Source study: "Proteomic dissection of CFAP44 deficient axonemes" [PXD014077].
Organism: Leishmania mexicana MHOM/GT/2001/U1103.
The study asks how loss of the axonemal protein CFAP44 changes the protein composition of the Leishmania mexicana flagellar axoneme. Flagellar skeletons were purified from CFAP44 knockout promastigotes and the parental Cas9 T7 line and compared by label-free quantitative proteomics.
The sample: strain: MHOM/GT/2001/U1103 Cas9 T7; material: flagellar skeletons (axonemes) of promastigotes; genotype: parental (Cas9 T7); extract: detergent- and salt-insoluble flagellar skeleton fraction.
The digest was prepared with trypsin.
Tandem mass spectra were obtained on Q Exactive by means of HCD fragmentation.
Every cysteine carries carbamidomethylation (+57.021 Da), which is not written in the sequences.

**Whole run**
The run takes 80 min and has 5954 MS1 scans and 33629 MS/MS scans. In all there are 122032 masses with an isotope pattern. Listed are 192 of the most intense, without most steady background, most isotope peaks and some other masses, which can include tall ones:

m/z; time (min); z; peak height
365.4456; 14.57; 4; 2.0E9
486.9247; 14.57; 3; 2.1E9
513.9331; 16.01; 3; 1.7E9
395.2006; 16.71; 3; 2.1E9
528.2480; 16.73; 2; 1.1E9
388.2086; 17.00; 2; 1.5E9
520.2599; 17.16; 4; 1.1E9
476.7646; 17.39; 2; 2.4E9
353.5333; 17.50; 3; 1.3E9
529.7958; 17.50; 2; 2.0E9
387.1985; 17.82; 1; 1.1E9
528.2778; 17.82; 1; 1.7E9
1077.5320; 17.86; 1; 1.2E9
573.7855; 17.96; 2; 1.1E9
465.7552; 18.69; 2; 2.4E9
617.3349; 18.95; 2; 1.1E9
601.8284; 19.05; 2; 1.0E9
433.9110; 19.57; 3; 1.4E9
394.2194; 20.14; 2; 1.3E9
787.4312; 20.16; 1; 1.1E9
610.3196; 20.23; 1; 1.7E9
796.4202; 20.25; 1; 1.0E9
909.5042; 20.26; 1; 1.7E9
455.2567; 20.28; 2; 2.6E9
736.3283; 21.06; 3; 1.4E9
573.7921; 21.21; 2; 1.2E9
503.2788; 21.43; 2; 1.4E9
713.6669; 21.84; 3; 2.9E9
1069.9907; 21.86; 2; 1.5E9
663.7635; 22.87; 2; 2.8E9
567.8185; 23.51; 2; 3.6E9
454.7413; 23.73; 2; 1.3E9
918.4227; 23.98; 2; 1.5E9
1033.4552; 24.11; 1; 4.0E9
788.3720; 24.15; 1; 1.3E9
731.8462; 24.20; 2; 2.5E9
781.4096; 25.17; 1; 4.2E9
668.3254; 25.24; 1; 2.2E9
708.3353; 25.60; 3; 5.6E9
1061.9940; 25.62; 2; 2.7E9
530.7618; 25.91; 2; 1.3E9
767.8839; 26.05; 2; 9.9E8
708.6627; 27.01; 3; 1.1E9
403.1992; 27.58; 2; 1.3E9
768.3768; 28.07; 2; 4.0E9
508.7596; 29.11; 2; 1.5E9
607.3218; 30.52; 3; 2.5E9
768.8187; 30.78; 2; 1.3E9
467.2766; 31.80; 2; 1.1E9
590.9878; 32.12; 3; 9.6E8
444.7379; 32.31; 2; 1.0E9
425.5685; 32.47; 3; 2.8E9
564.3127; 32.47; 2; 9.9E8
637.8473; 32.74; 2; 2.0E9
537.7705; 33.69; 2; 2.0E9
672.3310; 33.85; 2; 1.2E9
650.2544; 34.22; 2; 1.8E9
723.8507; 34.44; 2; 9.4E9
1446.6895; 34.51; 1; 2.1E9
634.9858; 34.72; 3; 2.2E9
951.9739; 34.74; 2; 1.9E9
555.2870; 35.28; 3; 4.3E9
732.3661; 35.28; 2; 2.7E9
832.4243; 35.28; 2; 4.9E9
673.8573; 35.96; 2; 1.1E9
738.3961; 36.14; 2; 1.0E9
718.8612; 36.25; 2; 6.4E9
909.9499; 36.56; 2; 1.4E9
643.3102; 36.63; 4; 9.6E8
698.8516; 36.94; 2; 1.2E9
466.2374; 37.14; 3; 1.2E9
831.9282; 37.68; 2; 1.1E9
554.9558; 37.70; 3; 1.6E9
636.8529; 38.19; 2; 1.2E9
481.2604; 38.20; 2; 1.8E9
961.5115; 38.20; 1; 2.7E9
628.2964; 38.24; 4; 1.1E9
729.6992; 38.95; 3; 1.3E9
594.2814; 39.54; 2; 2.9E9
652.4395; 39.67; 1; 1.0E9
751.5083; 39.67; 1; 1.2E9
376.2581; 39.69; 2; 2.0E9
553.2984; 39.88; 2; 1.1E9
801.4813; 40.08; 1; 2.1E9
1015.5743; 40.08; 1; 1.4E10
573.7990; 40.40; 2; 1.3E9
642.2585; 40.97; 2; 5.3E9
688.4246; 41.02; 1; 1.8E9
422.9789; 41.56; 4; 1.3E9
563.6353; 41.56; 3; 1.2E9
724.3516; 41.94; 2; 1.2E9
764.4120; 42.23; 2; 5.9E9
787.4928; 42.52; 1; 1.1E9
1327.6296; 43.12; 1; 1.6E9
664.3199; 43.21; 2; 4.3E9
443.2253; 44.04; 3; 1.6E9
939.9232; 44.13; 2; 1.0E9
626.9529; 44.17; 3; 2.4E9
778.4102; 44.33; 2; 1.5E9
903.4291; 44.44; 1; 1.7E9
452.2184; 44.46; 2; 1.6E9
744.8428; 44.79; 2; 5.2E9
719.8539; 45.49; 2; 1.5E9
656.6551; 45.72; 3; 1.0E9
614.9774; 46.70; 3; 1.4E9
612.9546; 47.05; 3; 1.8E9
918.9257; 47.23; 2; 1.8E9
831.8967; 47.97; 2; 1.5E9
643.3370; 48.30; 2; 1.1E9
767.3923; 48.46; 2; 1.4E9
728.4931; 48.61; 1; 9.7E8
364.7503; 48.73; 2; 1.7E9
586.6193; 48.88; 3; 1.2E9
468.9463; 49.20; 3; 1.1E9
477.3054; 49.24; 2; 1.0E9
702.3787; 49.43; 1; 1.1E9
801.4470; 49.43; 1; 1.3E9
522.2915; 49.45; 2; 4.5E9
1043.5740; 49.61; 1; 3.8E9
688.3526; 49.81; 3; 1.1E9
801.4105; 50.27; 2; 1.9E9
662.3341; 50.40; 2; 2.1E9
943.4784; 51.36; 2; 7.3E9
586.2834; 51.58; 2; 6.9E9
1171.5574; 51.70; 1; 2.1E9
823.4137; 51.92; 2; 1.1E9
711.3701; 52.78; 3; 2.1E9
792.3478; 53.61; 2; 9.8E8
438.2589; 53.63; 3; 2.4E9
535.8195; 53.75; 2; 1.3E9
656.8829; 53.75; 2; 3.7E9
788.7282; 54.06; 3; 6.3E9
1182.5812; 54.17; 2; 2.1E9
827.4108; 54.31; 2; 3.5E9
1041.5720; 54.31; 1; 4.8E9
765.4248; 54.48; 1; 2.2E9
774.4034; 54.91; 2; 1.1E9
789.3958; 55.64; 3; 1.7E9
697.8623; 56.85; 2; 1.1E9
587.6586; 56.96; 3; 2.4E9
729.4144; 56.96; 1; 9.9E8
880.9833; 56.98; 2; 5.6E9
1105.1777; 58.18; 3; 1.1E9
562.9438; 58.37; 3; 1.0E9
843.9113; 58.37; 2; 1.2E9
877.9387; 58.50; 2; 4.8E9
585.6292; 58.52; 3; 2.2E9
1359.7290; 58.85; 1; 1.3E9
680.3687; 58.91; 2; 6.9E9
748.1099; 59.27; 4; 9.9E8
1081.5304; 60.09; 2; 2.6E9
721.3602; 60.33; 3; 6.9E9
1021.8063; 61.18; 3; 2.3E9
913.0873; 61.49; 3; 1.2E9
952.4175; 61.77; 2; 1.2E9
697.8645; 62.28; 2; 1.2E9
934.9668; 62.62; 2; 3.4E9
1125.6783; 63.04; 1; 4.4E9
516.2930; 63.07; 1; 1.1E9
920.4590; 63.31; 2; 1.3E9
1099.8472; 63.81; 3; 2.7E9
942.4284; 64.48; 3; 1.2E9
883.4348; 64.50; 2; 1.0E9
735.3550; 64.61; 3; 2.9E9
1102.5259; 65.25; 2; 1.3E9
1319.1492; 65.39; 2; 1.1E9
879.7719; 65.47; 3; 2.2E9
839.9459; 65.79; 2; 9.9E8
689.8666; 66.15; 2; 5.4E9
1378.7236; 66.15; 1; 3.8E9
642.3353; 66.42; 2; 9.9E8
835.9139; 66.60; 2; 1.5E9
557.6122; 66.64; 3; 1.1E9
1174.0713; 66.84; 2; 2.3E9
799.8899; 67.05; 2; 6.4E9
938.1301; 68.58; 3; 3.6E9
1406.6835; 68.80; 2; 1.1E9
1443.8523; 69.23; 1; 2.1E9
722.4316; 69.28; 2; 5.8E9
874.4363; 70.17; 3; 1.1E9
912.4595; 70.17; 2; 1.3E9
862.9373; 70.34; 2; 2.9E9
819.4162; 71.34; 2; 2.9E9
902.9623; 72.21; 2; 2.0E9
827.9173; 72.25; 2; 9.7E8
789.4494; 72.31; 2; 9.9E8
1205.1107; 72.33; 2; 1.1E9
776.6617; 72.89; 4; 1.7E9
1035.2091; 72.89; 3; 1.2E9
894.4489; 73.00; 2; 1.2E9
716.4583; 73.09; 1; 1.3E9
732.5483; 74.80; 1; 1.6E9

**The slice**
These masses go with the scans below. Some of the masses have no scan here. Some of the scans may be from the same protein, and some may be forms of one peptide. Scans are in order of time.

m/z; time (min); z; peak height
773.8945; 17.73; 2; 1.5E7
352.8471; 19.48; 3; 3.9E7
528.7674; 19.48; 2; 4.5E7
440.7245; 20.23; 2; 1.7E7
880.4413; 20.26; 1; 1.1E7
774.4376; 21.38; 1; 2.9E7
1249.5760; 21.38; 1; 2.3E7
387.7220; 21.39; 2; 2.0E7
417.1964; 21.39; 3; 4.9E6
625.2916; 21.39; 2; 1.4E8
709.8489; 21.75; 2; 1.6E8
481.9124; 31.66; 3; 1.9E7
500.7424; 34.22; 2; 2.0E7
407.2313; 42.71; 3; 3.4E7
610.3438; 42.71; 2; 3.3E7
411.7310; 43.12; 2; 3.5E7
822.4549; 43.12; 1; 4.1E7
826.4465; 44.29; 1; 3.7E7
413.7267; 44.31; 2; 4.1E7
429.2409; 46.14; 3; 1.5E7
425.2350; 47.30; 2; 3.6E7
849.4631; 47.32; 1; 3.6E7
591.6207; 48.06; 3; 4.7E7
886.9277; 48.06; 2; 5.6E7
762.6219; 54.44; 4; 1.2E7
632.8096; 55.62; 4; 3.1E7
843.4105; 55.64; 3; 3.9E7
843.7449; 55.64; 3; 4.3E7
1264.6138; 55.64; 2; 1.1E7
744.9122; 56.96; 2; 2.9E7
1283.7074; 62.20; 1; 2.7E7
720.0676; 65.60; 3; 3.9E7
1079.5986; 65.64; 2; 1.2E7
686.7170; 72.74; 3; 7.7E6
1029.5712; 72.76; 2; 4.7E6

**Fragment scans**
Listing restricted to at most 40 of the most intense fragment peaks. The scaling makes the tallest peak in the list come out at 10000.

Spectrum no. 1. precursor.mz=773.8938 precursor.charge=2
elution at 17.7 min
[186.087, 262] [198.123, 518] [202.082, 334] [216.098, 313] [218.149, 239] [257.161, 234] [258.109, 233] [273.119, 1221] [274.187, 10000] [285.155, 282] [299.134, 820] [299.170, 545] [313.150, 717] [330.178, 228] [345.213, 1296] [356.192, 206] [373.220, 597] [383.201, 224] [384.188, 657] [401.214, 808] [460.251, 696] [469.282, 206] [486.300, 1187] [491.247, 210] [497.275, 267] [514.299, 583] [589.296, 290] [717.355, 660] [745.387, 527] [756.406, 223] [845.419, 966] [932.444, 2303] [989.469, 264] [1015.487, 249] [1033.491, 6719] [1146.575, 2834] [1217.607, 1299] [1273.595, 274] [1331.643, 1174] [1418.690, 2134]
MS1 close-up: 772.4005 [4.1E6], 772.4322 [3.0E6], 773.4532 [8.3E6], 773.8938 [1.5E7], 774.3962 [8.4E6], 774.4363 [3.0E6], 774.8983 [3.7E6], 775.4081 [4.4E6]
Best hit: KSNAITSQQEADVR, 99%
From: Orotidine 5'-phosphate decarboxylase (LMXM_16_0550, E9AQL3)
Identified fragments:
NA internal 186.087
b2-H2O 198.123
SN internal 202.082
SQ internal 216.098
y2-NH3 257.161
QE internal 258.109
SNA internal 273.119
y2 274.187
NAI internal 299.170
b3-NH3 313.150
b3 330.178
a4 373.220
b4-H2O 383.201
b4-NH3 384.188
b4 401.214
y4 460.251
a5 486.300
b5-NH3 497.275
b5 514.299
y5 589.296
y6 717.355
y7 845.419
y8 932.444
y9-H2O 1015.487
y9 1033.491
y10 1146.575
y11 1217.607
b12 1273.595
y12 1331.643
y13 1418.690

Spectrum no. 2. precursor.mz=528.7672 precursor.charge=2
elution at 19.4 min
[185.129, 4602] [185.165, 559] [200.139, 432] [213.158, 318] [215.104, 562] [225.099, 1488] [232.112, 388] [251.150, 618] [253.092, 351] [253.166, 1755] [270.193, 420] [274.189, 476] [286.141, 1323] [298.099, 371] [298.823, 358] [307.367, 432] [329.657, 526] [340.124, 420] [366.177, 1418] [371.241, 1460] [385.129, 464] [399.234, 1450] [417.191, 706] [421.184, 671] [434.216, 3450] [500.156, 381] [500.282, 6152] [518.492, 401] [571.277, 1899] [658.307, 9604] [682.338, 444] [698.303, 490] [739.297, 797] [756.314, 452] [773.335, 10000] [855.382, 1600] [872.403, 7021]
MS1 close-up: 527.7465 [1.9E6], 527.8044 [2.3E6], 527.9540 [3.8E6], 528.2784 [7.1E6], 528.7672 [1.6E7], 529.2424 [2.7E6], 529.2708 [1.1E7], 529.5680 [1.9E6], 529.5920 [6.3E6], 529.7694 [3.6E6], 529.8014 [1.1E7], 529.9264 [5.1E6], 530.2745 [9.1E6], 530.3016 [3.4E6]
Best hit: ALVDSHCVR, 99%
From: Orotidine 5'-phosphate decarboxylase (LMXM_16_0550, E9AQL3)
Identified fragments:
b2 185.129
LV-CO internal 185.165
LV internal 213.158
VD internal 215.104
SH internal 225.099
y2 274.189
y4^2+ 286.141
y5^2+ 329.657
DSH internal 340.124
SHC internal 385.129
y3-NH3 417.191
y3 434.216
DSHC internal 500.156
y4 571.277
y5 658.307
y6-NH3 756.314
y6 773.335
y7-NH3 855.382
y7 872.403

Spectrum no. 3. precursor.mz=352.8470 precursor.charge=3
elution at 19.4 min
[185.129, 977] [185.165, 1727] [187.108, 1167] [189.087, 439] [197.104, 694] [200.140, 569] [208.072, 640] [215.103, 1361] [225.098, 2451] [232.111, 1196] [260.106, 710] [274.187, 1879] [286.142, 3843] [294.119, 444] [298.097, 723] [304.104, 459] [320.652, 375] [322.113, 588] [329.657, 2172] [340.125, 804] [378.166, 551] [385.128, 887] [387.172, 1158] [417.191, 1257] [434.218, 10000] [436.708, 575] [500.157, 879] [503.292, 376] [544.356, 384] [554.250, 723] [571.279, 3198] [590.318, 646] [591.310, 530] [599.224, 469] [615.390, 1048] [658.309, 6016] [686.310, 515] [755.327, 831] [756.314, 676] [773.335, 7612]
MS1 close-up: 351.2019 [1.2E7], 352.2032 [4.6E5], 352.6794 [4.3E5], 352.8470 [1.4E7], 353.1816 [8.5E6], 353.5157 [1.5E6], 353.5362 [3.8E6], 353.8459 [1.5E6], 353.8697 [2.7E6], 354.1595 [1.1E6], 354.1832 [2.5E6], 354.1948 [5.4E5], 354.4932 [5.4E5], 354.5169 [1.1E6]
Same neutral mass as scan 2, in a different charge state and at about the same time. Recurring here: that scan's b2, y2, y3, y4, y4^2+, y5, y5^2+ and y6.
Best hit: ALVDSHCVR, 99%
From: Orotidine 5'-phosphate decarboxylase (LMXM_16_0550, E9AQL3)
Identified fragments:
b2 185.129
VD-CO internal 187.108
SH-CO internal 197.104
VD internal 215.103
SH internal 225.098
CV-CO internal 232.111
CV internal 260.106
y2 274.187
y4^2+ 286.142
HC internal 298.097
y5-H2O^2+ 320.652
DSH-H2O internal 322.113
y5^2+ 329.657
DSH internal 340.125
y6-H2O^2+ 378.166
SHC internal 385.128
y6^2+ 387.172
y3-NH3 417.191
y3 434.218
y7^2+ 436.708
DSHC internal 500.157
y4-NH3 554.250
y4 571.279
y5 658.309
y6-H2O 755.327
y6-NH3 756.314
y6 773.335

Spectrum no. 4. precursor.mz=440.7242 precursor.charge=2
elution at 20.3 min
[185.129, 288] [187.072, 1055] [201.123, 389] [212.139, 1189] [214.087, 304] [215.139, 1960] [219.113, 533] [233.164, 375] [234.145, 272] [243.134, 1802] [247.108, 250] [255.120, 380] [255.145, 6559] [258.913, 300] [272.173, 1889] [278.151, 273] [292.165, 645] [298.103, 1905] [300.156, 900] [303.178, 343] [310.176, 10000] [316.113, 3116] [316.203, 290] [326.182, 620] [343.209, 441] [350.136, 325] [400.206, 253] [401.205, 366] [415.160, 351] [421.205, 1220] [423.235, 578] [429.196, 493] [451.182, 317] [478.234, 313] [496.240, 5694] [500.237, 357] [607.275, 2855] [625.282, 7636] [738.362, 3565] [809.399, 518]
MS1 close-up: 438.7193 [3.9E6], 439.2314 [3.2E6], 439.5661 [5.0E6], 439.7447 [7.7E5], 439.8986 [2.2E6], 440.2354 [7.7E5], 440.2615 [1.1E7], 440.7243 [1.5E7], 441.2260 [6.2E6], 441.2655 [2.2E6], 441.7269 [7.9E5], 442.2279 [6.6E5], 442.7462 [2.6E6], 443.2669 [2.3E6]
Best hit: AAIEGEYK, 99%
From: Orotidine 5'-phosphate decarboxylase (LMXM_16_0550, E9AQL3)
Identified fragments:
AI internal 185.129
EG internal 187.072
IE-CO internal 215.139
IE internal 243.134
y2-H2O 292.165
EGE-H2O internal 298.103
IEG internal 300.156
y2 310.176
EGE internal 316.113
GEY internal 350.136
y3-H2O 421.205
IEGE internal 429.196
y4-H2O 478.234
y4 496.240
y5-H2O 607.275
y5 625.282
y6 738.362
y7 809.399

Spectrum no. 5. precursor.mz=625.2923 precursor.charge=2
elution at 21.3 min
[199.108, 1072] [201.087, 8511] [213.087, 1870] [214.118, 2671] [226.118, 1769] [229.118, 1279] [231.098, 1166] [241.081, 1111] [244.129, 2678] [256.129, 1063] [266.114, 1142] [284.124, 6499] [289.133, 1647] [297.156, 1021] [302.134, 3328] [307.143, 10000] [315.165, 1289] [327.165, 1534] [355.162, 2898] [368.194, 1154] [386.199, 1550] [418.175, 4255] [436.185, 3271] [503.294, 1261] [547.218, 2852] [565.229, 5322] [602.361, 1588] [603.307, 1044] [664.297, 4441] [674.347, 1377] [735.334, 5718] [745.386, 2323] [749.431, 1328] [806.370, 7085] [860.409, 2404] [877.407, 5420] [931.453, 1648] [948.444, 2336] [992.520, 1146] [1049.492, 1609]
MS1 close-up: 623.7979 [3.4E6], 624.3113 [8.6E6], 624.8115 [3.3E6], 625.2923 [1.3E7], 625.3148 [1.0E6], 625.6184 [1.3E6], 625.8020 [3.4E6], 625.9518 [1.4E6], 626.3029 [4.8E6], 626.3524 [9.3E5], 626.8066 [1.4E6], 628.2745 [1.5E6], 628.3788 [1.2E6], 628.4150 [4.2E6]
Best hit: AETAAAAVEECK, 99%
From: Orotidine 5'-phosphate decarboxylase (LMXM_16_0550, E9AQL3)
Identified fragments:
b2 201.087
ET-H2O internal 213.087
AAA internal 214.118
TAA-H2O internal 226.118
VE internal 229.118
ET internal 231.098
TAA internal 244.129
b3-H2O 284.124
y2-H2O 289.133
b3 302.134
y2 307.143
TAAA internal 315.165
b4-H2O 355.162
y3-H2O 418.175
y3 436.185
y4-H2O 547.218
y4 565.229
y5 664.297
y6 735.334
y7 806.370
y8 877.407
y9 948.444
y10 1049.492

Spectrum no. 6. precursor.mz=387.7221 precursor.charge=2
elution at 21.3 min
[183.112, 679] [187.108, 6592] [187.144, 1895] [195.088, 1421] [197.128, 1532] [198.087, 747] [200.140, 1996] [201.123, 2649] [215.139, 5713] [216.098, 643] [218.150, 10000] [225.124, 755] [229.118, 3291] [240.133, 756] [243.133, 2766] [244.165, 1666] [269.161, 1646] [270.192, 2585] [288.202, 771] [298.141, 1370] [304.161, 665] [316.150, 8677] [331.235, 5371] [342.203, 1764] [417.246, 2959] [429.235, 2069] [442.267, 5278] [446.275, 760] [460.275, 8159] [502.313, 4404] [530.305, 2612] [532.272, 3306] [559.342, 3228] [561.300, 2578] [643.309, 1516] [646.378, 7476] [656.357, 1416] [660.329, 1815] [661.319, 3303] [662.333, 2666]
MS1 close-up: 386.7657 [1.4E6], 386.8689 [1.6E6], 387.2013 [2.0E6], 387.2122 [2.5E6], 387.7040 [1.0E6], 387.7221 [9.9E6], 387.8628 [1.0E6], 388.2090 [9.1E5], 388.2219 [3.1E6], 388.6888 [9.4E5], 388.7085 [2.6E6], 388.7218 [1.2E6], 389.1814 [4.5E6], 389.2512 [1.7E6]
Best hit: GASVELAK, 99%
From: Orotidine 5'-phosphate decarboxylase (LMXM_16_0550, E9AQL3)
Identified fragments:
b3-H2O 198.087
y2-H2O 200.140
y2-NH3 201.123
b3 216.098
y2 218.150
SVE-H2O internal 298.141
SVE internal 316.150
y3 331.235
VEL internal 342.203
SVEL internal 429.235
y4-H2O 442.267
y4 460.275
y5 559.342
y6 646.378

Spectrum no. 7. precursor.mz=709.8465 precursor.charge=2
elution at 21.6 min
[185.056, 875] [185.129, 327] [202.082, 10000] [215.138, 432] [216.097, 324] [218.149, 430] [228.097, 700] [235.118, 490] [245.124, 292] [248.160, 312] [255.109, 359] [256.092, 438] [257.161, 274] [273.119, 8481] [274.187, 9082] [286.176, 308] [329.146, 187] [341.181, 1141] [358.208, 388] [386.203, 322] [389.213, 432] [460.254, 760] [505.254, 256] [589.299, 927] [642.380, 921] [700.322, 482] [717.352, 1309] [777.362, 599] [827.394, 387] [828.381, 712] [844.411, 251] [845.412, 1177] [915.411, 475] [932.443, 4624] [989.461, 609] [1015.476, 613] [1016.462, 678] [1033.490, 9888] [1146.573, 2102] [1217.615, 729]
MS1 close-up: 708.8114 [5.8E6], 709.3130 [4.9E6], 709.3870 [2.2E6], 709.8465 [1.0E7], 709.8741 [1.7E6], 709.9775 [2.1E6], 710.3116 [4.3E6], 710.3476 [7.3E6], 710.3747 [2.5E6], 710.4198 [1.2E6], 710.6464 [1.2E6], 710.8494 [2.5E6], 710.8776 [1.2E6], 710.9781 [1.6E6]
Relative to scan 1, the neutral mass is about 128.09 Da lighter. Shared peaks include that scan's y4, y5, y6, y7, y8, y9, y10 and y11. Shifted by that mass: scan 1's b3 to 202.082 (b2 here), b4 to 273.119 (b3 here), b5 to 386.203 (b4 here).
Best hit: SNAITSQQEADVR, 99%
From: Orotidine 5'-phosphate decarboxylase (LMXM_16_0550, E9AQL3)
Identified fragments:
b2-NH3 185.056
AI internal 185.129
b2 202.082
IT internal 215.138
SQ internal 216.097
a3 245.124
b3-H2O 255.109
b3-NH3 256.092
y2-NH3 257.161
b3 273.119
y2 274.187
AIT internal 286.176
QEA internal 329.146
a4 358.208
b4 386.203
y3 389.213
y4 460.254
y5 589.299
y6-NH3 700.322
y6 717.352
y7-H2O 827.394
y7-NH3 828.381
y7 845.412
y8-NH3 915.411
y8 932.443
y9-H2O 1015.476
y9-NH3 1016.462
y9 1033.490
y10 1146.573
y11 1217.615

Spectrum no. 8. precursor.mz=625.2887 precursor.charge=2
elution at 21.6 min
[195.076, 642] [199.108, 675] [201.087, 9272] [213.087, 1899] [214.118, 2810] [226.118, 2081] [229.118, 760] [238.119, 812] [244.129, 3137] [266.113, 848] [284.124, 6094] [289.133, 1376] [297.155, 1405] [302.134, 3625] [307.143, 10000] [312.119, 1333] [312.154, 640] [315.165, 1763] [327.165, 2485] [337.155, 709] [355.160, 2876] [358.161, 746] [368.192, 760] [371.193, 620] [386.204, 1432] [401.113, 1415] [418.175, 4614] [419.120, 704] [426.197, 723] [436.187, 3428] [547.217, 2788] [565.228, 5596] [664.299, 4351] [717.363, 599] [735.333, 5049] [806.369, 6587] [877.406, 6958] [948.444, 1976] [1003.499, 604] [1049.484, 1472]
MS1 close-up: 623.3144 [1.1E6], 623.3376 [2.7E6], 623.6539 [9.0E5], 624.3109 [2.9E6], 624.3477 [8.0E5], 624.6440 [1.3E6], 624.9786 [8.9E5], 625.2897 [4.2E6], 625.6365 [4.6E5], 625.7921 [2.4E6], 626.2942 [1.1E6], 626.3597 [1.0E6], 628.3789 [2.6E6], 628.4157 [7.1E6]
The same precursor as scan 5 and at about the same time. The peaks in common include scan 5's y3, y4, y5, y6, y7, y8, y9 and y10.
Best hit: AETAAAAVEECK, 99%
From: Orotidine 5'-phosphate decarboxylase (LMXM_16_0550, E9AQL3)
Identified fragments:
b2 201.087
AAA internal 214.118
TAA-H2O internal 226.118
VE internal 229.118
TAA internal 244.129
b3-H2O 284.124
y2-H2O 289.133
b3 302.134
y2 307.143
TAAA internal 315.165
b4-H2O 355.160
VEE internal 358.161
AAVE internal 371.193
EEC-H2O internal 401.113
y3-H2O 418.175
EEC internal 419.120
b5-H2O 426.197
y3 436.187
y4-H2O 547.217
y4 565.228
y5 664.299
y6 735.333
y7 806.369
y8 877.406
y9 948.444
y10 1049.484

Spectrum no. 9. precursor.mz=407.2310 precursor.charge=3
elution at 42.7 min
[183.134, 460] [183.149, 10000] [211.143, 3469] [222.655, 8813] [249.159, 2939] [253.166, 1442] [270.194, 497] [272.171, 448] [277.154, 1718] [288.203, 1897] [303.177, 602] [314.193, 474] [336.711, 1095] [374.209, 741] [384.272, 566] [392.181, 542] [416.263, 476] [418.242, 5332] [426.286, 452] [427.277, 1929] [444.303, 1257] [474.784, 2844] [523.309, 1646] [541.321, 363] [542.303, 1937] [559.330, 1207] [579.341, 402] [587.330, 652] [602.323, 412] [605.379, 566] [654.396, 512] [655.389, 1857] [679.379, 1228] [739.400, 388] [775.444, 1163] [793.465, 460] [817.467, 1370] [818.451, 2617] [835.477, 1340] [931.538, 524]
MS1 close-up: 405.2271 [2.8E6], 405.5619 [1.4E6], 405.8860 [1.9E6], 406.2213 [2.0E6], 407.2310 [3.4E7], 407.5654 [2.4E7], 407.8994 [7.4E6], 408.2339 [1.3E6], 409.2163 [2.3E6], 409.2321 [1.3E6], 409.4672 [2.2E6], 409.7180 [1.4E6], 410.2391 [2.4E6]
Best hit: SSPIYIDLRR, 99%
From: Orotidine 5'-phosphate decarboxylase (LMXM_16_0550, E9AQL3)
Identified fragments:
PI-CO internal 183.149
PI internal 211.143
y3^2+ 222.655
IY-CO internal 249.159
LR internal 270.194
IY internal 277.154
y2-NH3 314.193
y5^2+ 336.711
PIY internal 374.209
YID internal 392.181
y6^2+ 418.242
y3-NH3 427.277
y3 444.303
y7^2+ 474.784
y8^2+ 523.309
y4-H2O 541.321
y4-NH3 542.303
y4 559.330
y5-NH3 655.389
y6-H2O 817.467
y6-NH3 818.451
y6 835.477
y7-NH3 931.538

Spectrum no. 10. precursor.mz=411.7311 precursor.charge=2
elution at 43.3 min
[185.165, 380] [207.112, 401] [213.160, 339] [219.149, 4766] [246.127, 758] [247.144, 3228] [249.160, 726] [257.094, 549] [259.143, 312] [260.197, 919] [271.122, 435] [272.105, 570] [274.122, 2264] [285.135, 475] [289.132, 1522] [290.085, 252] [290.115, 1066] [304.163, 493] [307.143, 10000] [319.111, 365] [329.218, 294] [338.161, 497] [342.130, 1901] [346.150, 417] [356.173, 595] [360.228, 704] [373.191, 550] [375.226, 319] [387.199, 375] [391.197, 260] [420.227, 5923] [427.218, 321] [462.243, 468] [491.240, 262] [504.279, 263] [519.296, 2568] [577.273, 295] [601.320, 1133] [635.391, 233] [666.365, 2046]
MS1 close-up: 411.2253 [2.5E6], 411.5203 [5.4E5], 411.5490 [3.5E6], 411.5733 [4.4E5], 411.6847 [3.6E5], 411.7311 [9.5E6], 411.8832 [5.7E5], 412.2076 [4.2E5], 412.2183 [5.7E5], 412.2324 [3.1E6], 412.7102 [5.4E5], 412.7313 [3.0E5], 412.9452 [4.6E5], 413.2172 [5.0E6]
Best hit: GVFVLCK, 95%
From: Orotidine 5'-phosphate decarboxylase (LMXM_16_0550, E9AQL3)
Identified fragments:
VL-CO internal 185.165
VL internal 213.160
VF-CO internal 219.149
LC-CO internal 246.127
VF internal 247.144
LC internal 274.122
y2-H2O 289.132
y2-NH3 290.115
b3 304.163
y2 307.143
FVL internal 360.228
VLC internal 373.191
y3 420.227
y4 519.296
y5 666.365

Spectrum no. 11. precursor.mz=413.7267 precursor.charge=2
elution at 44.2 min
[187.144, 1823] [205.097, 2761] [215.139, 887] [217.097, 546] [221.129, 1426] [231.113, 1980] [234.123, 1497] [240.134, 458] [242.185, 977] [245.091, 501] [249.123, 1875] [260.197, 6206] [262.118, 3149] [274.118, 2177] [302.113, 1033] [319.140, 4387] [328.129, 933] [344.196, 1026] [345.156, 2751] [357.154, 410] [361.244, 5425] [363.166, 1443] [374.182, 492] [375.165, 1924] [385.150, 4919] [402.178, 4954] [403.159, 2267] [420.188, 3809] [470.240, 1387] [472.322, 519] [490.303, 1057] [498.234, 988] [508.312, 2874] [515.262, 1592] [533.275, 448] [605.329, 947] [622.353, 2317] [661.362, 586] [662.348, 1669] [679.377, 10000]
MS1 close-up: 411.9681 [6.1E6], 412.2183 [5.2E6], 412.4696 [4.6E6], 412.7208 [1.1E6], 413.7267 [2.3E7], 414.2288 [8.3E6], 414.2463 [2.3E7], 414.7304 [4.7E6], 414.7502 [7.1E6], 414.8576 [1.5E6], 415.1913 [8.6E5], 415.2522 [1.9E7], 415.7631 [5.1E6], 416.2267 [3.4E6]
Best hit: FGNFTLK, 99%
From: Orotidine 5'-phosphate decarboxylase (LMXM_16_0550, E9AQL3)
Identified fragments:
TL-CO internal 187.144
b2 205.097
TL internal 215.139
FT-CO internal 221.129
FT-H2O internal 231.113
NF-CO internal 234.123
y2-H2O 242.185
FT internal 249.123
y2 260.197
NF internal 262.118
b3-NH3 302.113
b3 319.140
NFT-H2O internal 345.156
y3 361.244
NFT internal 363.166
GNFT internal 420.188
y4-H2O 490.303
y4 508.312
y5-NH3 605.329
y5 622.353
y6-H2O 661.362
y6-NH3 662.348
y6 679.377

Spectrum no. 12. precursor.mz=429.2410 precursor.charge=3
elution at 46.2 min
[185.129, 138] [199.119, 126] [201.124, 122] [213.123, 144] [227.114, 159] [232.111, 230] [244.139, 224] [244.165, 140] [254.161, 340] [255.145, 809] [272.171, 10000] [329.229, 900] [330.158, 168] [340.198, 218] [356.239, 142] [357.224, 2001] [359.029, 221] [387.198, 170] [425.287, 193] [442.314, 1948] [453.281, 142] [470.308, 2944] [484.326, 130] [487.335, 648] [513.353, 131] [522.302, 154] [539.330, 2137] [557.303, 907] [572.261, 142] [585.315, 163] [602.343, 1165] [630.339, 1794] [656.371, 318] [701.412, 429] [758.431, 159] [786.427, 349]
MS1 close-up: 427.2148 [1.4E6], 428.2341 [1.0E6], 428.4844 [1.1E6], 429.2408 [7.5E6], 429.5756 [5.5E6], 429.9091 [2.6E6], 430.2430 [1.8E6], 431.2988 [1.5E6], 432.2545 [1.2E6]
Best hit: RSLLCVGLDPR, 99%
From: Orotidine 5'-phosphate decarboxylase (LMXM_16_0550, E9AQL3)
Identified fragments:
SL internal 201.124
b2-NH3 227.114
b2 244.139
y2-H2O 254.161
y2-NH3 255.145
y2 272.171
a3 329.229
b3-NH3 340.198
b3 357.224
y3 387.198
a4 442.314
b4-NH3 453.281
b4 470.308
y5 557.303
a5 602.343
b5 630.339
y6 656.371
a7 758.431
b7 786.427

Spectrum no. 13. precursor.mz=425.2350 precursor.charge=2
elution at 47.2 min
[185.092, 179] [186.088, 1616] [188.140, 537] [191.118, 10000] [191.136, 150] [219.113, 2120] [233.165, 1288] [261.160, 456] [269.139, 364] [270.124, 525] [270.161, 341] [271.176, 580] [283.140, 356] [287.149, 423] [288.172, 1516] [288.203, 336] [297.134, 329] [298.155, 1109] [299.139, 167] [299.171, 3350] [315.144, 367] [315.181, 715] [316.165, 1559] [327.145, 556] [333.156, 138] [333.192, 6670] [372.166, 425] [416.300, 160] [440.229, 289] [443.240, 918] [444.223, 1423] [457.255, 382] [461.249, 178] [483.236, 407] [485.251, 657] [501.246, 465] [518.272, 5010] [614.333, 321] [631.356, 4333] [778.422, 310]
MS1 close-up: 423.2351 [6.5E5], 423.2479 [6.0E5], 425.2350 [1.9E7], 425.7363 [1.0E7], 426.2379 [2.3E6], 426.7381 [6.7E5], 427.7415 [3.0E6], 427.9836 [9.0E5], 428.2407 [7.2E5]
Best hit: AFLGQWK, 99%
From: Orotidine 5'-phosphate decarboxylase (LMXM_16_0550, E9AQL3)
Identified fragments:
GQ internal 186.088
a2 191.118
b2 219.113
FL-CO internal 233.165
FL internal 261.160
QW-CO internal 287.149
LGQ internal 299.171
QW internal 315.144
y2-H2O 315.181
y2-NH3 316.165
y2 333.192
GQW internal 372.166
y3-H2O 443.240
y3-NH3 444.223
y3 461.249
LGQW internal 485.251
y4-NH3 501.246
y4 518.272
y5-NH3 614.333
y5 631.356
y6 778.422

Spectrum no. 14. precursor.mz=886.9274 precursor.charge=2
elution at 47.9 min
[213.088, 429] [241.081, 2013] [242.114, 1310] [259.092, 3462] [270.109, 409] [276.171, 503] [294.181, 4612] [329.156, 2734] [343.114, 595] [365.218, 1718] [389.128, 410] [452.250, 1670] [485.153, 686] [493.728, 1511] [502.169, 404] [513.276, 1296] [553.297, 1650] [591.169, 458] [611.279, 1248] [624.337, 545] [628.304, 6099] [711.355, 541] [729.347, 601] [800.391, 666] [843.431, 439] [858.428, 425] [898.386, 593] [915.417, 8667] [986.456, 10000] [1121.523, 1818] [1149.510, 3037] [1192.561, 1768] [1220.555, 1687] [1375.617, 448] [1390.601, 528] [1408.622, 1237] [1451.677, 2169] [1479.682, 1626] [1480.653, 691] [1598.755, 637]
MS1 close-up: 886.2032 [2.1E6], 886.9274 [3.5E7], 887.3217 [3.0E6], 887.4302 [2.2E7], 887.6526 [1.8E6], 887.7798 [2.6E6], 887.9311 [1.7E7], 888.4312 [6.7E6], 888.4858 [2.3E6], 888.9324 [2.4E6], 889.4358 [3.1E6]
Best hit: RGDIADTADAYATSAFK, 99%
From: Orotidine 5'-phosphate decarboxylase (LMXM_16_0550, E9AQL3)
Identified fragments:
y2-H2O 276.171
y2 294.181
b3 329.156
y3 365.218
y4 452.250
b10^2+ 493.728
b5 513.276
y5 553.297
b6-NH3 611.279
y6 624.337
b6 628.304
b7 729.347
b8 800.391
y8 858.428
b9-NH3 898.386
b9 915.417
b10 986.456
a11 1121.523
b11 1149.510
a12 1192.561
b12 1220.555
b14-H2O 1390.601
b14 1408.622
a15 1451.677
b15 1479.682
y16-H2O 1598.755

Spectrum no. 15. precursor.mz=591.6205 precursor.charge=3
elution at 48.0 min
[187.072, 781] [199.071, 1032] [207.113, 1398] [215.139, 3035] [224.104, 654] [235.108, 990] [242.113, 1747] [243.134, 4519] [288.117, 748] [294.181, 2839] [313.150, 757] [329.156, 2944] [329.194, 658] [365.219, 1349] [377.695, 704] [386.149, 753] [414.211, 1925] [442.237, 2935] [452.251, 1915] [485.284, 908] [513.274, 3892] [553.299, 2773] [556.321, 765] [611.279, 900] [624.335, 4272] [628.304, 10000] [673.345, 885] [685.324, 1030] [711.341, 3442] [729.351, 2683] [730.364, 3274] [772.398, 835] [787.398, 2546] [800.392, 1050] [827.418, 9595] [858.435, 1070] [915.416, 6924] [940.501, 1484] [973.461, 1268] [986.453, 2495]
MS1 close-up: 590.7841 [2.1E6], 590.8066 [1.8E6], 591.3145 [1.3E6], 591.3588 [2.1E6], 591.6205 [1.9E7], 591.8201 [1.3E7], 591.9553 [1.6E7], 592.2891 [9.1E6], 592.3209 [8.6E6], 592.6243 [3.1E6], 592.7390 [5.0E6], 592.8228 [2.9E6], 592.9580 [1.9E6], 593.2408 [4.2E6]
The same neutral mass as scan 14, at another charge and at about the same time. The peaks in common include scan 14's b9, b10, y2, y3, y4, y5, y6 and y8.
Best hit: RGDIADTADAYATSAFK, 99%
From: Orotidine 5'-phosphate decarboxylase (LMXM_16_0550, E9AQL3)
Identified fragments:
AD internal 187.072
AY-CO internal 207.113
AY internal 235.108
ADT internal 288.117
y2 294.181
b3 329.156
y3 365.219
b4 442.237
y4 452.251
a5 485.284
b5 513.274
y5 553.299
b6-NH3 611.279
y6 624.335
b6 628.304
b7-H2O 711.341
b7 729.351
a8 772.398
y7 787.398
b8 800.392
y8 858.435
b9 915.416
y9 973.461
b10 986.453

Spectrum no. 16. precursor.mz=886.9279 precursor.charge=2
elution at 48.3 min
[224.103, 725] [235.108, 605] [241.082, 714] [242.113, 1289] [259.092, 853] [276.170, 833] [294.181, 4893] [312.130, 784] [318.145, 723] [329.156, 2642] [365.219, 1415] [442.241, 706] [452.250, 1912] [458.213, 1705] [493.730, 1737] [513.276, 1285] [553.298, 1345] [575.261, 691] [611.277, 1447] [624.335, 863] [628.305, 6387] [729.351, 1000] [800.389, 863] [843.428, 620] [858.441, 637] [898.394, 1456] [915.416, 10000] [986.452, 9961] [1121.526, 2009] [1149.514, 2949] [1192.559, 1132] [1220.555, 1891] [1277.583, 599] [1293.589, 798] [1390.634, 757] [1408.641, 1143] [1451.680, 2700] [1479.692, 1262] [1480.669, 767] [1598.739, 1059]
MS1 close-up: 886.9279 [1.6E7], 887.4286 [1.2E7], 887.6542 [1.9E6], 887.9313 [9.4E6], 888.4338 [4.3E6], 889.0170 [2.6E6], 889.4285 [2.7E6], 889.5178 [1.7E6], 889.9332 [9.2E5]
The same precursor as scan 14 and at about the same time. Shared peaks include that scan's b12, b14, y2, y3, y4, y5, y6 and y8.
Best hit: RGDIADTADAYATSAFK, 99%
From: Orotidine 5'-phosphate decarboxylase (LMXM_16_0550, E9AQL3)
Identified fragments:
AY internal 235.108
y2-H2O 276.170
y2 294.181
b3-NH3 312.130
b3 329.156
y3 365.219
b4 442.241
y4 452.250
b9^2+ 458.213
b10^2+ 493.730
b5 513.276
y5 553.298
b11^2+ 575.261
b6-NH3 611.277
y6 624.335
b6 628.305
b7 729.351
b8 800.389
y8 858.441
b9-NH3 898.394
b9 915.416
b10 986.452
a11 1121.526
b11 1149.514
a12 1192.559
b12 1220.555
b14-H2O 1390.634
b14 1408.641
y16-H2O 1598.739

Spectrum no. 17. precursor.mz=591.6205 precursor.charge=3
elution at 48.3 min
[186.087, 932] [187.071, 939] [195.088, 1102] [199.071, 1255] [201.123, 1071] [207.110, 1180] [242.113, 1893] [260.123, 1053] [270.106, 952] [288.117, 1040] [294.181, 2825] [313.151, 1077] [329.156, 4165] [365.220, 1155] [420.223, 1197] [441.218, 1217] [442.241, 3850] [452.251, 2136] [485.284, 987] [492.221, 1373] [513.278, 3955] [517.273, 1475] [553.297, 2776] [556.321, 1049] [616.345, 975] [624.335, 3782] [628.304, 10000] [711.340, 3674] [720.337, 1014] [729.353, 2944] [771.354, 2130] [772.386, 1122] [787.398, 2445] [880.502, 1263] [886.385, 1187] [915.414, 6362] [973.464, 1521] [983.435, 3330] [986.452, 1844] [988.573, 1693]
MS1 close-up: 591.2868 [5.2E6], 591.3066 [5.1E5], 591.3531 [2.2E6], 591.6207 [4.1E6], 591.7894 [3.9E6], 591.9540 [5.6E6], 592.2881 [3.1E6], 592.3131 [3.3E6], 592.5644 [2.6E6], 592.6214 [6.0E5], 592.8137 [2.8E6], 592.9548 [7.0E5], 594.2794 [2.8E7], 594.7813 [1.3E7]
Same precursor as scan 15 and at about the same time. The peaks in common include scan 15's b10, y2, y3, y4, y5, y6, y7 and y9.
Best hit: RGDIADTADAYATSAFK, 99%
From: Orotidine 5'-phosphate decarboxylase (LMXM_16_0550, E9AQL3)
Identified fragments:
AD internal 187.071
ATS-H2O internal 242.113
ATS internal 260.123
ADT-H2O internal 270.106
ADT internal 288.117
y2 294.181
b3 329.156
y3 365.220
b4 442.241
y4 452.251
a5 485.284
b5 513.278
y5 553.297
y6 624.335
b6 628.304
b7-H2O 711.340
b7 729.353
y15-H2O^2+ 771.354
y7 787.398
b9 915.414
y9 973.464
b10 986.452

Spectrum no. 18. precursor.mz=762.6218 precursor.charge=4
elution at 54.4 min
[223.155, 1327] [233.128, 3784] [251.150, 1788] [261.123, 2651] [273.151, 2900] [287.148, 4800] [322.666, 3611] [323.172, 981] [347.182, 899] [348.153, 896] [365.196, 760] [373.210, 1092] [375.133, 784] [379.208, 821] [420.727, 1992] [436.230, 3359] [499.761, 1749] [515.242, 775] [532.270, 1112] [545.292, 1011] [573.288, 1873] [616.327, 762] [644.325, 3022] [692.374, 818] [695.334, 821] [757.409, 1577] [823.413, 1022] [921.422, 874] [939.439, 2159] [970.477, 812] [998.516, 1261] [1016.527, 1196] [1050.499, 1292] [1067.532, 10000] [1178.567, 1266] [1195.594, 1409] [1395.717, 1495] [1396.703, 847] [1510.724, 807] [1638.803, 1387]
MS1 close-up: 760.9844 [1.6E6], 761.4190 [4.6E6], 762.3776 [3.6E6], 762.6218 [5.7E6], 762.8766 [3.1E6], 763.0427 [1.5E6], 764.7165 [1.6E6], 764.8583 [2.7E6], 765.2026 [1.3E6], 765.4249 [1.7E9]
Best hit: HLNAHAITASPYMGADSLQPFMRYPEK with an M+2 precursor, 99%
From: Orotidine 5'-phosphate decarboxylase (LMXM_16_0550, E9AQL3)
Identified fragments:
a2 223.155
PY-CO internal 233.128
b2 251.150
PY internal 261.123
b5^2+ 287.148
b6^2+ 322.666
b3-H2O 347.182
SPY internal 348.153
b3 365.196
y3 373.210
MGAD internal 375.133
b7^2+ 379.208
b8-H2O^2+ 420.727
b4 436.230
b10-H2O^2+ 499.761
PFMR internal 532.270
a5 545.292
b5 573.288
a6 616.327
b6 644.325
y5 692.374
b13-H2O^2+ 695.334
b7 757.409
y6 823.413
y7 970.477
b10-H2O 998.516
b10 1016.527
y8-NH3 1050.499
y8 1067.532
y9-NH3 1178.567
y9 1195.594
y11 1395.717
y12 1510.724
y14 1638.803

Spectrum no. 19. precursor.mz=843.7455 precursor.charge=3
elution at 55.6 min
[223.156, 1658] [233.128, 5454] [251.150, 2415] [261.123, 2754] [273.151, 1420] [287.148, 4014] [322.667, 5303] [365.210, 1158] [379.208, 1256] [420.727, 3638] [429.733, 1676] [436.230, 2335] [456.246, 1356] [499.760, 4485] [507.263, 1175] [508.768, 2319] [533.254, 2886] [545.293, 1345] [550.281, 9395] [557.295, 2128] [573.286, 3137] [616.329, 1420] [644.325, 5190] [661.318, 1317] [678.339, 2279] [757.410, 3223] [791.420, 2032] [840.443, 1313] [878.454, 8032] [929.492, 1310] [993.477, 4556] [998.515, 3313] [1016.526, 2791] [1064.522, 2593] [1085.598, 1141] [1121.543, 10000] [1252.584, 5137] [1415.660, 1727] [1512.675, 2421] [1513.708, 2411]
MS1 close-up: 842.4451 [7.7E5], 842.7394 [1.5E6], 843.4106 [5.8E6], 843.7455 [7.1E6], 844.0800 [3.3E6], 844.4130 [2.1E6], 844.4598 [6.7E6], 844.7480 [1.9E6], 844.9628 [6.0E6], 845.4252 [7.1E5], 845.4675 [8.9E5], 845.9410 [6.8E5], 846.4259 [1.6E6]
Best hit: HLNAHAITASPYMGADSLQPFMR with an M+1 precursor, 99%
From: Orotidine 5'-phosphate decarboxylase (LMXM_16_0550, E9AQL3)
Identified fragments:
a2 223.156
PY-CO internal 233.128
b2 251.150
PY internal 261.123
b5^2+ 287.148
b6^2+ 322.667
b7^2+ 379.208
b8-H2O^2+ 420.727
b8^2+ 429.733
b4 436.230
b9-H2O^2+ 456.246
b10-H2O^2+ 499.760
b10^2+ 508.768
y4-NH3 533.254
a5 545.293
y4 550.281
b11^2+ 557.295
b5 573.286
a6 616.329
b6 644.325
y5-NH3 661.318
y5 678.339
b7 757.410
y6 791.420
b8-H2O 840.443
y7 878.454
b9 929.492
y8 993.477
b10-H2O 998.515
b10 1016.526
y9 1064.522
y10 1121.543
y11 1252.584
y12 1415.660
y13 1512.675

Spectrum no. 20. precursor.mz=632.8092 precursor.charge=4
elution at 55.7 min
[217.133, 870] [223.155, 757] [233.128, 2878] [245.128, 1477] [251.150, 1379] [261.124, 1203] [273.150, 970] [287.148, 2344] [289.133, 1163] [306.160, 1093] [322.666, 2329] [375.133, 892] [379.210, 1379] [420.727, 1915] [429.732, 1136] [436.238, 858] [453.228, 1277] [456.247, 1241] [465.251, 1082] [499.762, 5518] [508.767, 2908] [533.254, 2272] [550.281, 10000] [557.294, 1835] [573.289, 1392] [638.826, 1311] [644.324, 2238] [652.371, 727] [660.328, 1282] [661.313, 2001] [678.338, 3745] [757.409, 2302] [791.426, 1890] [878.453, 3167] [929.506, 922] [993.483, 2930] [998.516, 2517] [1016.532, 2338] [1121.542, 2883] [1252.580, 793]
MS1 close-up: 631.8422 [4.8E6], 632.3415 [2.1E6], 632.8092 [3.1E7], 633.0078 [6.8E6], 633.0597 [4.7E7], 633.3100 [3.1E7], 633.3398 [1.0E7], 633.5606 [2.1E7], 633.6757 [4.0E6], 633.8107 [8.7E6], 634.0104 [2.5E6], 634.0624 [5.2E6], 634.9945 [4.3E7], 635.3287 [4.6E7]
Best hit: HLNAHAITASPYMGADSLQPFMR, 99%
From: Orotidine 5'-phosphate decarboxylase (LMXM_16_0550, E9AQL3)
Identified fragments:
PF-CO internal 217.133
a2 223.155
PY-CO internal 233.128
PF internal 245.128
b2 251.150
PY internal 261.124
b5^2+ 287.148
y2-NH3 289.133
y2 306.160
b6^2+ 322.666
MGAD internal 375.133
b7^2+ 379.210
b8-H2O^2+ 420.727
b8^2+ 429.732
y3 453.228
b9-H2O^2+ 456.247
b9^2+ 465.251
b10-H2O^2+ 499.762
b10^2+ 508.767
y4-NH3 533.254
y4 550.281
b11^2+ 557.294
b5 573.289
b12^2+ 638.826
b6 644.324
y5-NH3 661.313
y5 678.338
b7 757.409
y6 791.426
y7 878.453
y8 993.483
b10-H2O 998.516
b10 1016.532
y10 1121.542
y11 1252.580

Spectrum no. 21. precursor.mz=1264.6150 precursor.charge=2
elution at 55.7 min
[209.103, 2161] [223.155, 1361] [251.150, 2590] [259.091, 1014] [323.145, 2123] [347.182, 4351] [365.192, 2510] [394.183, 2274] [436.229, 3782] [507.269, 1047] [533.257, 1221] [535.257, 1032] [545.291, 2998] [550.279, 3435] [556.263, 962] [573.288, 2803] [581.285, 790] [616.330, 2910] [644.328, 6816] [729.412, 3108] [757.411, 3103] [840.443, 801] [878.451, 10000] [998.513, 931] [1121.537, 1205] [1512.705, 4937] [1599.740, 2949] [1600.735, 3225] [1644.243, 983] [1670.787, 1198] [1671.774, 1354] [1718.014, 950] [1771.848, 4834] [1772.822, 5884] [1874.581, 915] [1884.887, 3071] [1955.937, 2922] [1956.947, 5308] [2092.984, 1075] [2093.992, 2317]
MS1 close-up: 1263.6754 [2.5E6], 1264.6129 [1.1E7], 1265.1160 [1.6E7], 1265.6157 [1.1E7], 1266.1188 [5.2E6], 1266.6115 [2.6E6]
Same neutral mass as scan 20, at another charge and at about the same time. The peaks in common include scan 20's b2, b5, b6, b7, y4, y7 and y10.
Best hit: HLNAHAITASPYMGADSLQPFMR, 99%
From: Orotidine 5'-phosphate decarboxylase (LMXM_16_0550, E9AQL3)
Identified fragments:
AH internal 209.103
a2 223.155
b2 251.150
NAH internal 323.145
b3-H2O 347.182
b3 365.192
NAHA internal 394.183
b4 436.229
y4-NH3 533.257
a5 545.291
y4 550.279
b5-NH3 556.263
b5 573.288
a6 616.330
b6 644.328
a7 729.412
b7 757.411
b8-H2O 840.443
y7 878.451
b10-H2O 998.513
y10 1121.537
y13 1512.705
y14 1599.740
y14 isotope 1600.735
y15 1670.787
y17 1884.887
y18 1955.937
y18 isotope 1956.947
y19 2092.984
y19 isotope 2093.992

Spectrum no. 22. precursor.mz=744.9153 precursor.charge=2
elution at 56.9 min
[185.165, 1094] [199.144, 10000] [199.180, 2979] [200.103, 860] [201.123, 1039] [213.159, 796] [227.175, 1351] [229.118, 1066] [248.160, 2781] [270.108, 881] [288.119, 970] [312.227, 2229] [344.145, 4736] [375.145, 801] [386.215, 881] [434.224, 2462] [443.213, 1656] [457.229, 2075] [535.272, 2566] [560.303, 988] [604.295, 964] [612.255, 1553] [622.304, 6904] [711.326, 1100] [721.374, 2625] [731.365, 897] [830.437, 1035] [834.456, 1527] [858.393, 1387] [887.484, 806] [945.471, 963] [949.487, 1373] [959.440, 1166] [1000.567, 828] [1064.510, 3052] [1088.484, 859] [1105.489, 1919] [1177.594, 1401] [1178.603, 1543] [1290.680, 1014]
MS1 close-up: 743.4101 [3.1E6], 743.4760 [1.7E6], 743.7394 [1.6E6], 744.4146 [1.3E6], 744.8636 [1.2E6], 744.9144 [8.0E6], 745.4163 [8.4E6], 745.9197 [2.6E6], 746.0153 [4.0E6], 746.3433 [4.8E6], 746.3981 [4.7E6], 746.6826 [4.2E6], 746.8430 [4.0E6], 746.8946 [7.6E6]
Best hit: VVIIDDLVSTGETK, 99%
From: Orotidine 5'-phosphate decarboxylase (LMXM_16_0550, E9AQL3)
Identified fragments:
VI-CO internal 185.165
b2 199.144
II-CO internal 199.180
ID-CO internal 201.123
VI internal 213.159
II internal 227.175
ID internal 229.118
y2 248.160
TGE-H2O internal 270.108
TGE internal 288.119
b3 312.227
IDD internal 344.145
y4 434.224
DDLV internal 443.213
IIDD internal 457.229
y5 535.272
y6-H2O 604.295
y6 622.304
y7 721.374
y8 834.456
y9 949.487
y10 1064.510
y11 1177.594
y11 isotope 1178.603
y12 1290.680

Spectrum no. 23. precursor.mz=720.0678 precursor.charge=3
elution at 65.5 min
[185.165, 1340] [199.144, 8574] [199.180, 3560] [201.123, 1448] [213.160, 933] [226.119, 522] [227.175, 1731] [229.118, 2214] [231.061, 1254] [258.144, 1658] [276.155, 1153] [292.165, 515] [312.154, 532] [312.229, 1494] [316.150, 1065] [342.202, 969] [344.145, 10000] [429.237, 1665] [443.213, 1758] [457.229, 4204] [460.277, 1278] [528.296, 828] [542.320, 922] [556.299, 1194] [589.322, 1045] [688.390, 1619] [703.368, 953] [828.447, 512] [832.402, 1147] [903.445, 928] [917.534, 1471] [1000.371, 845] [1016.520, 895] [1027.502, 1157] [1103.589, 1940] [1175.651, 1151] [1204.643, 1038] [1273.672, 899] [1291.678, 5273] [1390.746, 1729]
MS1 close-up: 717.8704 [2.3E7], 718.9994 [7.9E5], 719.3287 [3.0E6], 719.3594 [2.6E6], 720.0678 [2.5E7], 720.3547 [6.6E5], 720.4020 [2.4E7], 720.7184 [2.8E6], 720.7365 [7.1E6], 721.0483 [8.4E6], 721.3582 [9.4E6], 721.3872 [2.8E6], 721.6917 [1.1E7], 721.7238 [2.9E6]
Relative to scan 22, this peptide measures about 669.37 Da heavier. The peaks in common include scan 22's b2 and b3. Shifted by that mass: that scan's y2 to 917.534 (y8 here), y4 to 1103.589 (y10 here), y5 to 1204.643 (y11 here), y6 to 1291.678 (y12 here), y7 to 1390.746 (y13 here).
Best hit: VVIIDDLVSTGETKVEAIEK, 99%
From: Orotidine 5'-phosphate decarboxylase (LMXM_16_0550, E9AQL3)
Identified fragments:
b2 199.144
y2-H2O 258.144
y2 276.155
b3 312.229
IID internal 342.202
IDD internal 344.145
DDLV internal 443.213
IIDD internal 457.229
y4 460.277
y5 589.322
y6 688.390
y8 917.534
y10 1103.589
y11 1204.643
y12-H2O 1273.672
y12 1291.678
y13 1390.746

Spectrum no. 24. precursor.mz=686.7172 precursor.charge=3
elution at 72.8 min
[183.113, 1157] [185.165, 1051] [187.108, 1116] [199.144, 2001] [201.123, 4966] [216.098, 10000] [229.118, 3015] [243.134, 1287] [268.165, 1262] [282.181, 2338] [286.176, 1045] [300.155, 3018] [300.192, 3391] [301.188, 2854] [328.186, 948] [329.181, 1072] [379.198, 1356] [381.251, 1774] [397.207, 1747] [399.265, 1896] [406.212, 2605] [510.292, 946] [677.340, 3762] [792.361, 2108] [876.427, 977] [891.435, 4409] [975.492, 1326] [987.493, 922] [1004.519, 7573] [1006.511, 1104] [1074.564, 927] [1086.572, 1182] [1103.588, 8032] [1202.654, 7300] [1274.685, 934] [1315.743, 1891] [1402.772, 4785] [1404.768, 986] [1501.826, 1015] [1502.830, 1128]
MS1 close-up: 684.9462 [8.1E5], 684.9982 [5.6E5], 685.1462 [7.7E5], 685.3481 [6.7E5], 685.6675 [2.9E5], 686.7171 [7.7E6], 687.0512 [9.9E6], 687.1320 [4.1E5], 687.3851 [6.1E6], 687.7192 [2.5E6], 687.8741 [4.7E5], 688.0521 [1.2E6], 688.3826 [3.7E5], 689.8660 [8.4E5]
Best hit: SAGLEVVSIVVLVDRDMGAK, 99%
From: Orotidine 5'-phosphate decarboxylase (LMXM_16_0550, E9AQL3)
Identified fragments:
VS internal 187.108
VV internal 199.144
y2-NH3 201.123
b3 216.098
EV internal 229.118
LE internal 243.134
VVS-H2O internal 268.165
VSI-H2O internal 282.181
VVS internal 286.176
GLE internal 300.155
VSI internal 300.192
a4 301.188
EVV internal 328.186
b4 329.181
y4 406.212
y6 677.340
y7 792.361
y8 891.435
y9-NH3 987.493
y9 1004.519
y10 1103.588
y11 1202.654
y12 1315.743
y13 1402.772

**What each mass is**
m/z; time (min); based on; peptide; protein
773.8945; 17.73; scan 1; KSNAITSQQEADVR; Orotidine 5'-phosphate decarboxylase (E9AQL3)
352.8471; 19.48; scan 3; ALVDSHCVR; Orotidine 5'-phosphate decarboxylase (E9AQL3)
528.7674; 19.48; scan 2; ALVDSHCVR; Orotidine 5'-phosphate decarboxylase (E9AQL3)
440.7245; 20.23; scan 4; AAIEGEYK; Orotidine 5'-phosphate decarboxylase (E9AQL3)
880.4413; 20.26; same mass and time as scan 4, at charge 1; AAIEGEYK; Orotidine 5'-phosphate decarboxylase (E9AQL3)
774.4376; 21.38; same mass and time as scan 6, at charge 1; GASVELAK; Orotidine 5'-phosphate decarboxylase (E9AQL3)
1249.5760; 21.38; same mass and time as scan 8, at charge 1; AETAAAAVEECK; Orotidine 5'-phosphate decarboxylase (E9AQL3)
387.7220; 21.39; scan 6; GASVELAK; Orotidine 5'-phosphate decarboxylase (E9AQL3)
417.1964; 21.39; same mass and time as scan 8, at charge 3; AETAAAAVEECK; Orotidine 5'-phosphate decarboxylase (E9AQL3)
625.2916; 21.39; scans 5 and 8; AETAAAAVEECK; Orotidine 5'-phosphate decarboxylase (E9AQL3)
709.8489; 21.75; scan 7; SNAITSQQEADVR; Orotidine 5'-phosphate decarboxylase (E9AQL3)
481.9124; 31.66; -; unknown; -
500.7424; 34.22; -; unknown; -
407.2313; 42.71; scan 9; SSPIYIDLRR; Orotidine 5'-phosphate decarboxylase (E9AQL3)
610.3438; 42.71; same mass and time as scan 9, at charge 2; SSPIYIDLRR; Orotidine 5'-phosphate decarboxylase (E9AQL3)
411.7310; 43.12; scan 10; GVFVLCK; Orotidine 5'-phosphate decarboxylase (E9AQL3)
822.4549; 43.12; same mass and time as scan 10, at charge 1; GVFVLCK; Orotidine 5'-phosphate decarboxylase (E9AQL3)
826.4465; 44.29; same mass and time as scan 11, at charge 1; FGNFTLK; Orotidine 5'-phosphate decarboxylase (E9AQL3)
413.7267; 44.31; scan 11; FGNFTLK; Orotidine 5'-phosphate decarboxylase (E9AQL3)
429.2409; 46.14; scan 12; RSLLCVGLDPR; Orotidine 5'-phosphate decarboxylase (E9AQL3)
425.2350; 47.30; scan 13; AFLGQWK; Orotidine 5'-phosphate decarboxylase (E9AQL3)
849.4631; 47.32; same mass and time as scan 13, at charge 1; AFLGQWK; Orotidine 5'-phosphate decarboxylase (E9AQL3)
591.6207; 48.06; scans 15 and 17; RGDIADTADAYATSAFK; Orotidine 5'-phosphate decarboxylase (E9AQL3)
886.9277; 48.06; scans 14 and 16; RGDIADTADAYATSAFK; Orotidine 5'-phosphate decarboxylase (E9AQL3)
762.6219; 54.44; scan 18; HLNAHAITASPYMGADSLQPFMRYPEK with an M+2 precursor; Orotidine 5'-phosphate decarboxylase (E9AQL3)
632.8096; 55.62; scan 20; HLNAHAITASPYMGADSLQPFMR; Orotidine 5'-phosphate decarboxylase (E9AQL3)
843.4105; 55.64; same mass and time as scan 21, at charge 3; HLNAHAITASPYMGADSLQPFMR; Orotidine 5'-phosphate decarboxylase (E9AQL3)
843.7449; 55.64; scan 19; HLNAHAITASPYMGADSLQPFMR with an M+1 precursor; Orotidine 5'-phosphate decarboxylase (E9AQL3)
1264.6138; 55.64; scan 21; HLNAHAITASPYMGADSLQPFMR; Orotidine 5'-phosphate decarboxylase (E9AQL3)
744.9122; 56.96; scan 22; VVIIDDLVSTGETK; Orotidine 5'-phosphate decarboxylase (E9AQL3)
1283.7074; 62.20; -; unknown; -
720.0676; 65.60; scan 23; VVIIDDLVSTGETKVEAIEK; Orotidine 5'-phosphate decarboxylase (E9AQL3)
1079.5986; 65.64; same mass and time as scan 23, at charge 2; VVIIDDLVSTGETKVEAIEK; Orotidine 5'-phosphate decarboxylase (E9AQL3)
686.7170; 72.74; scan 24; SAGLEVVSIVVLVDRDMGAK; Orotidine 5'-phosphate decarboxylase (E9AQL3)
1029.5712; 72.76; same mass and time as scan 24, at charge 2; SAGLEVVSIVVLVDRDMGAK; Orotidine 5'-phosphate decarboxylase (E9AQL3)

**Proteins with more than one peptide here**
- Scans 1, 2, 3, 4, 5, 6, 7, 8, 9, 10, 11, 12, 13, 14, 15, 16, 17, 18, 19, 20, 21, 22, 23 and 24: 17 peptides of Orotidine 5'-phosphate decarboxylase (LMXM_16_0550, E9AQL3). These scans cover residues 13-35, 85-135, 256-279, 283-292, 355-362, 367-386, 389-408 and 433-453 of its 457 residues.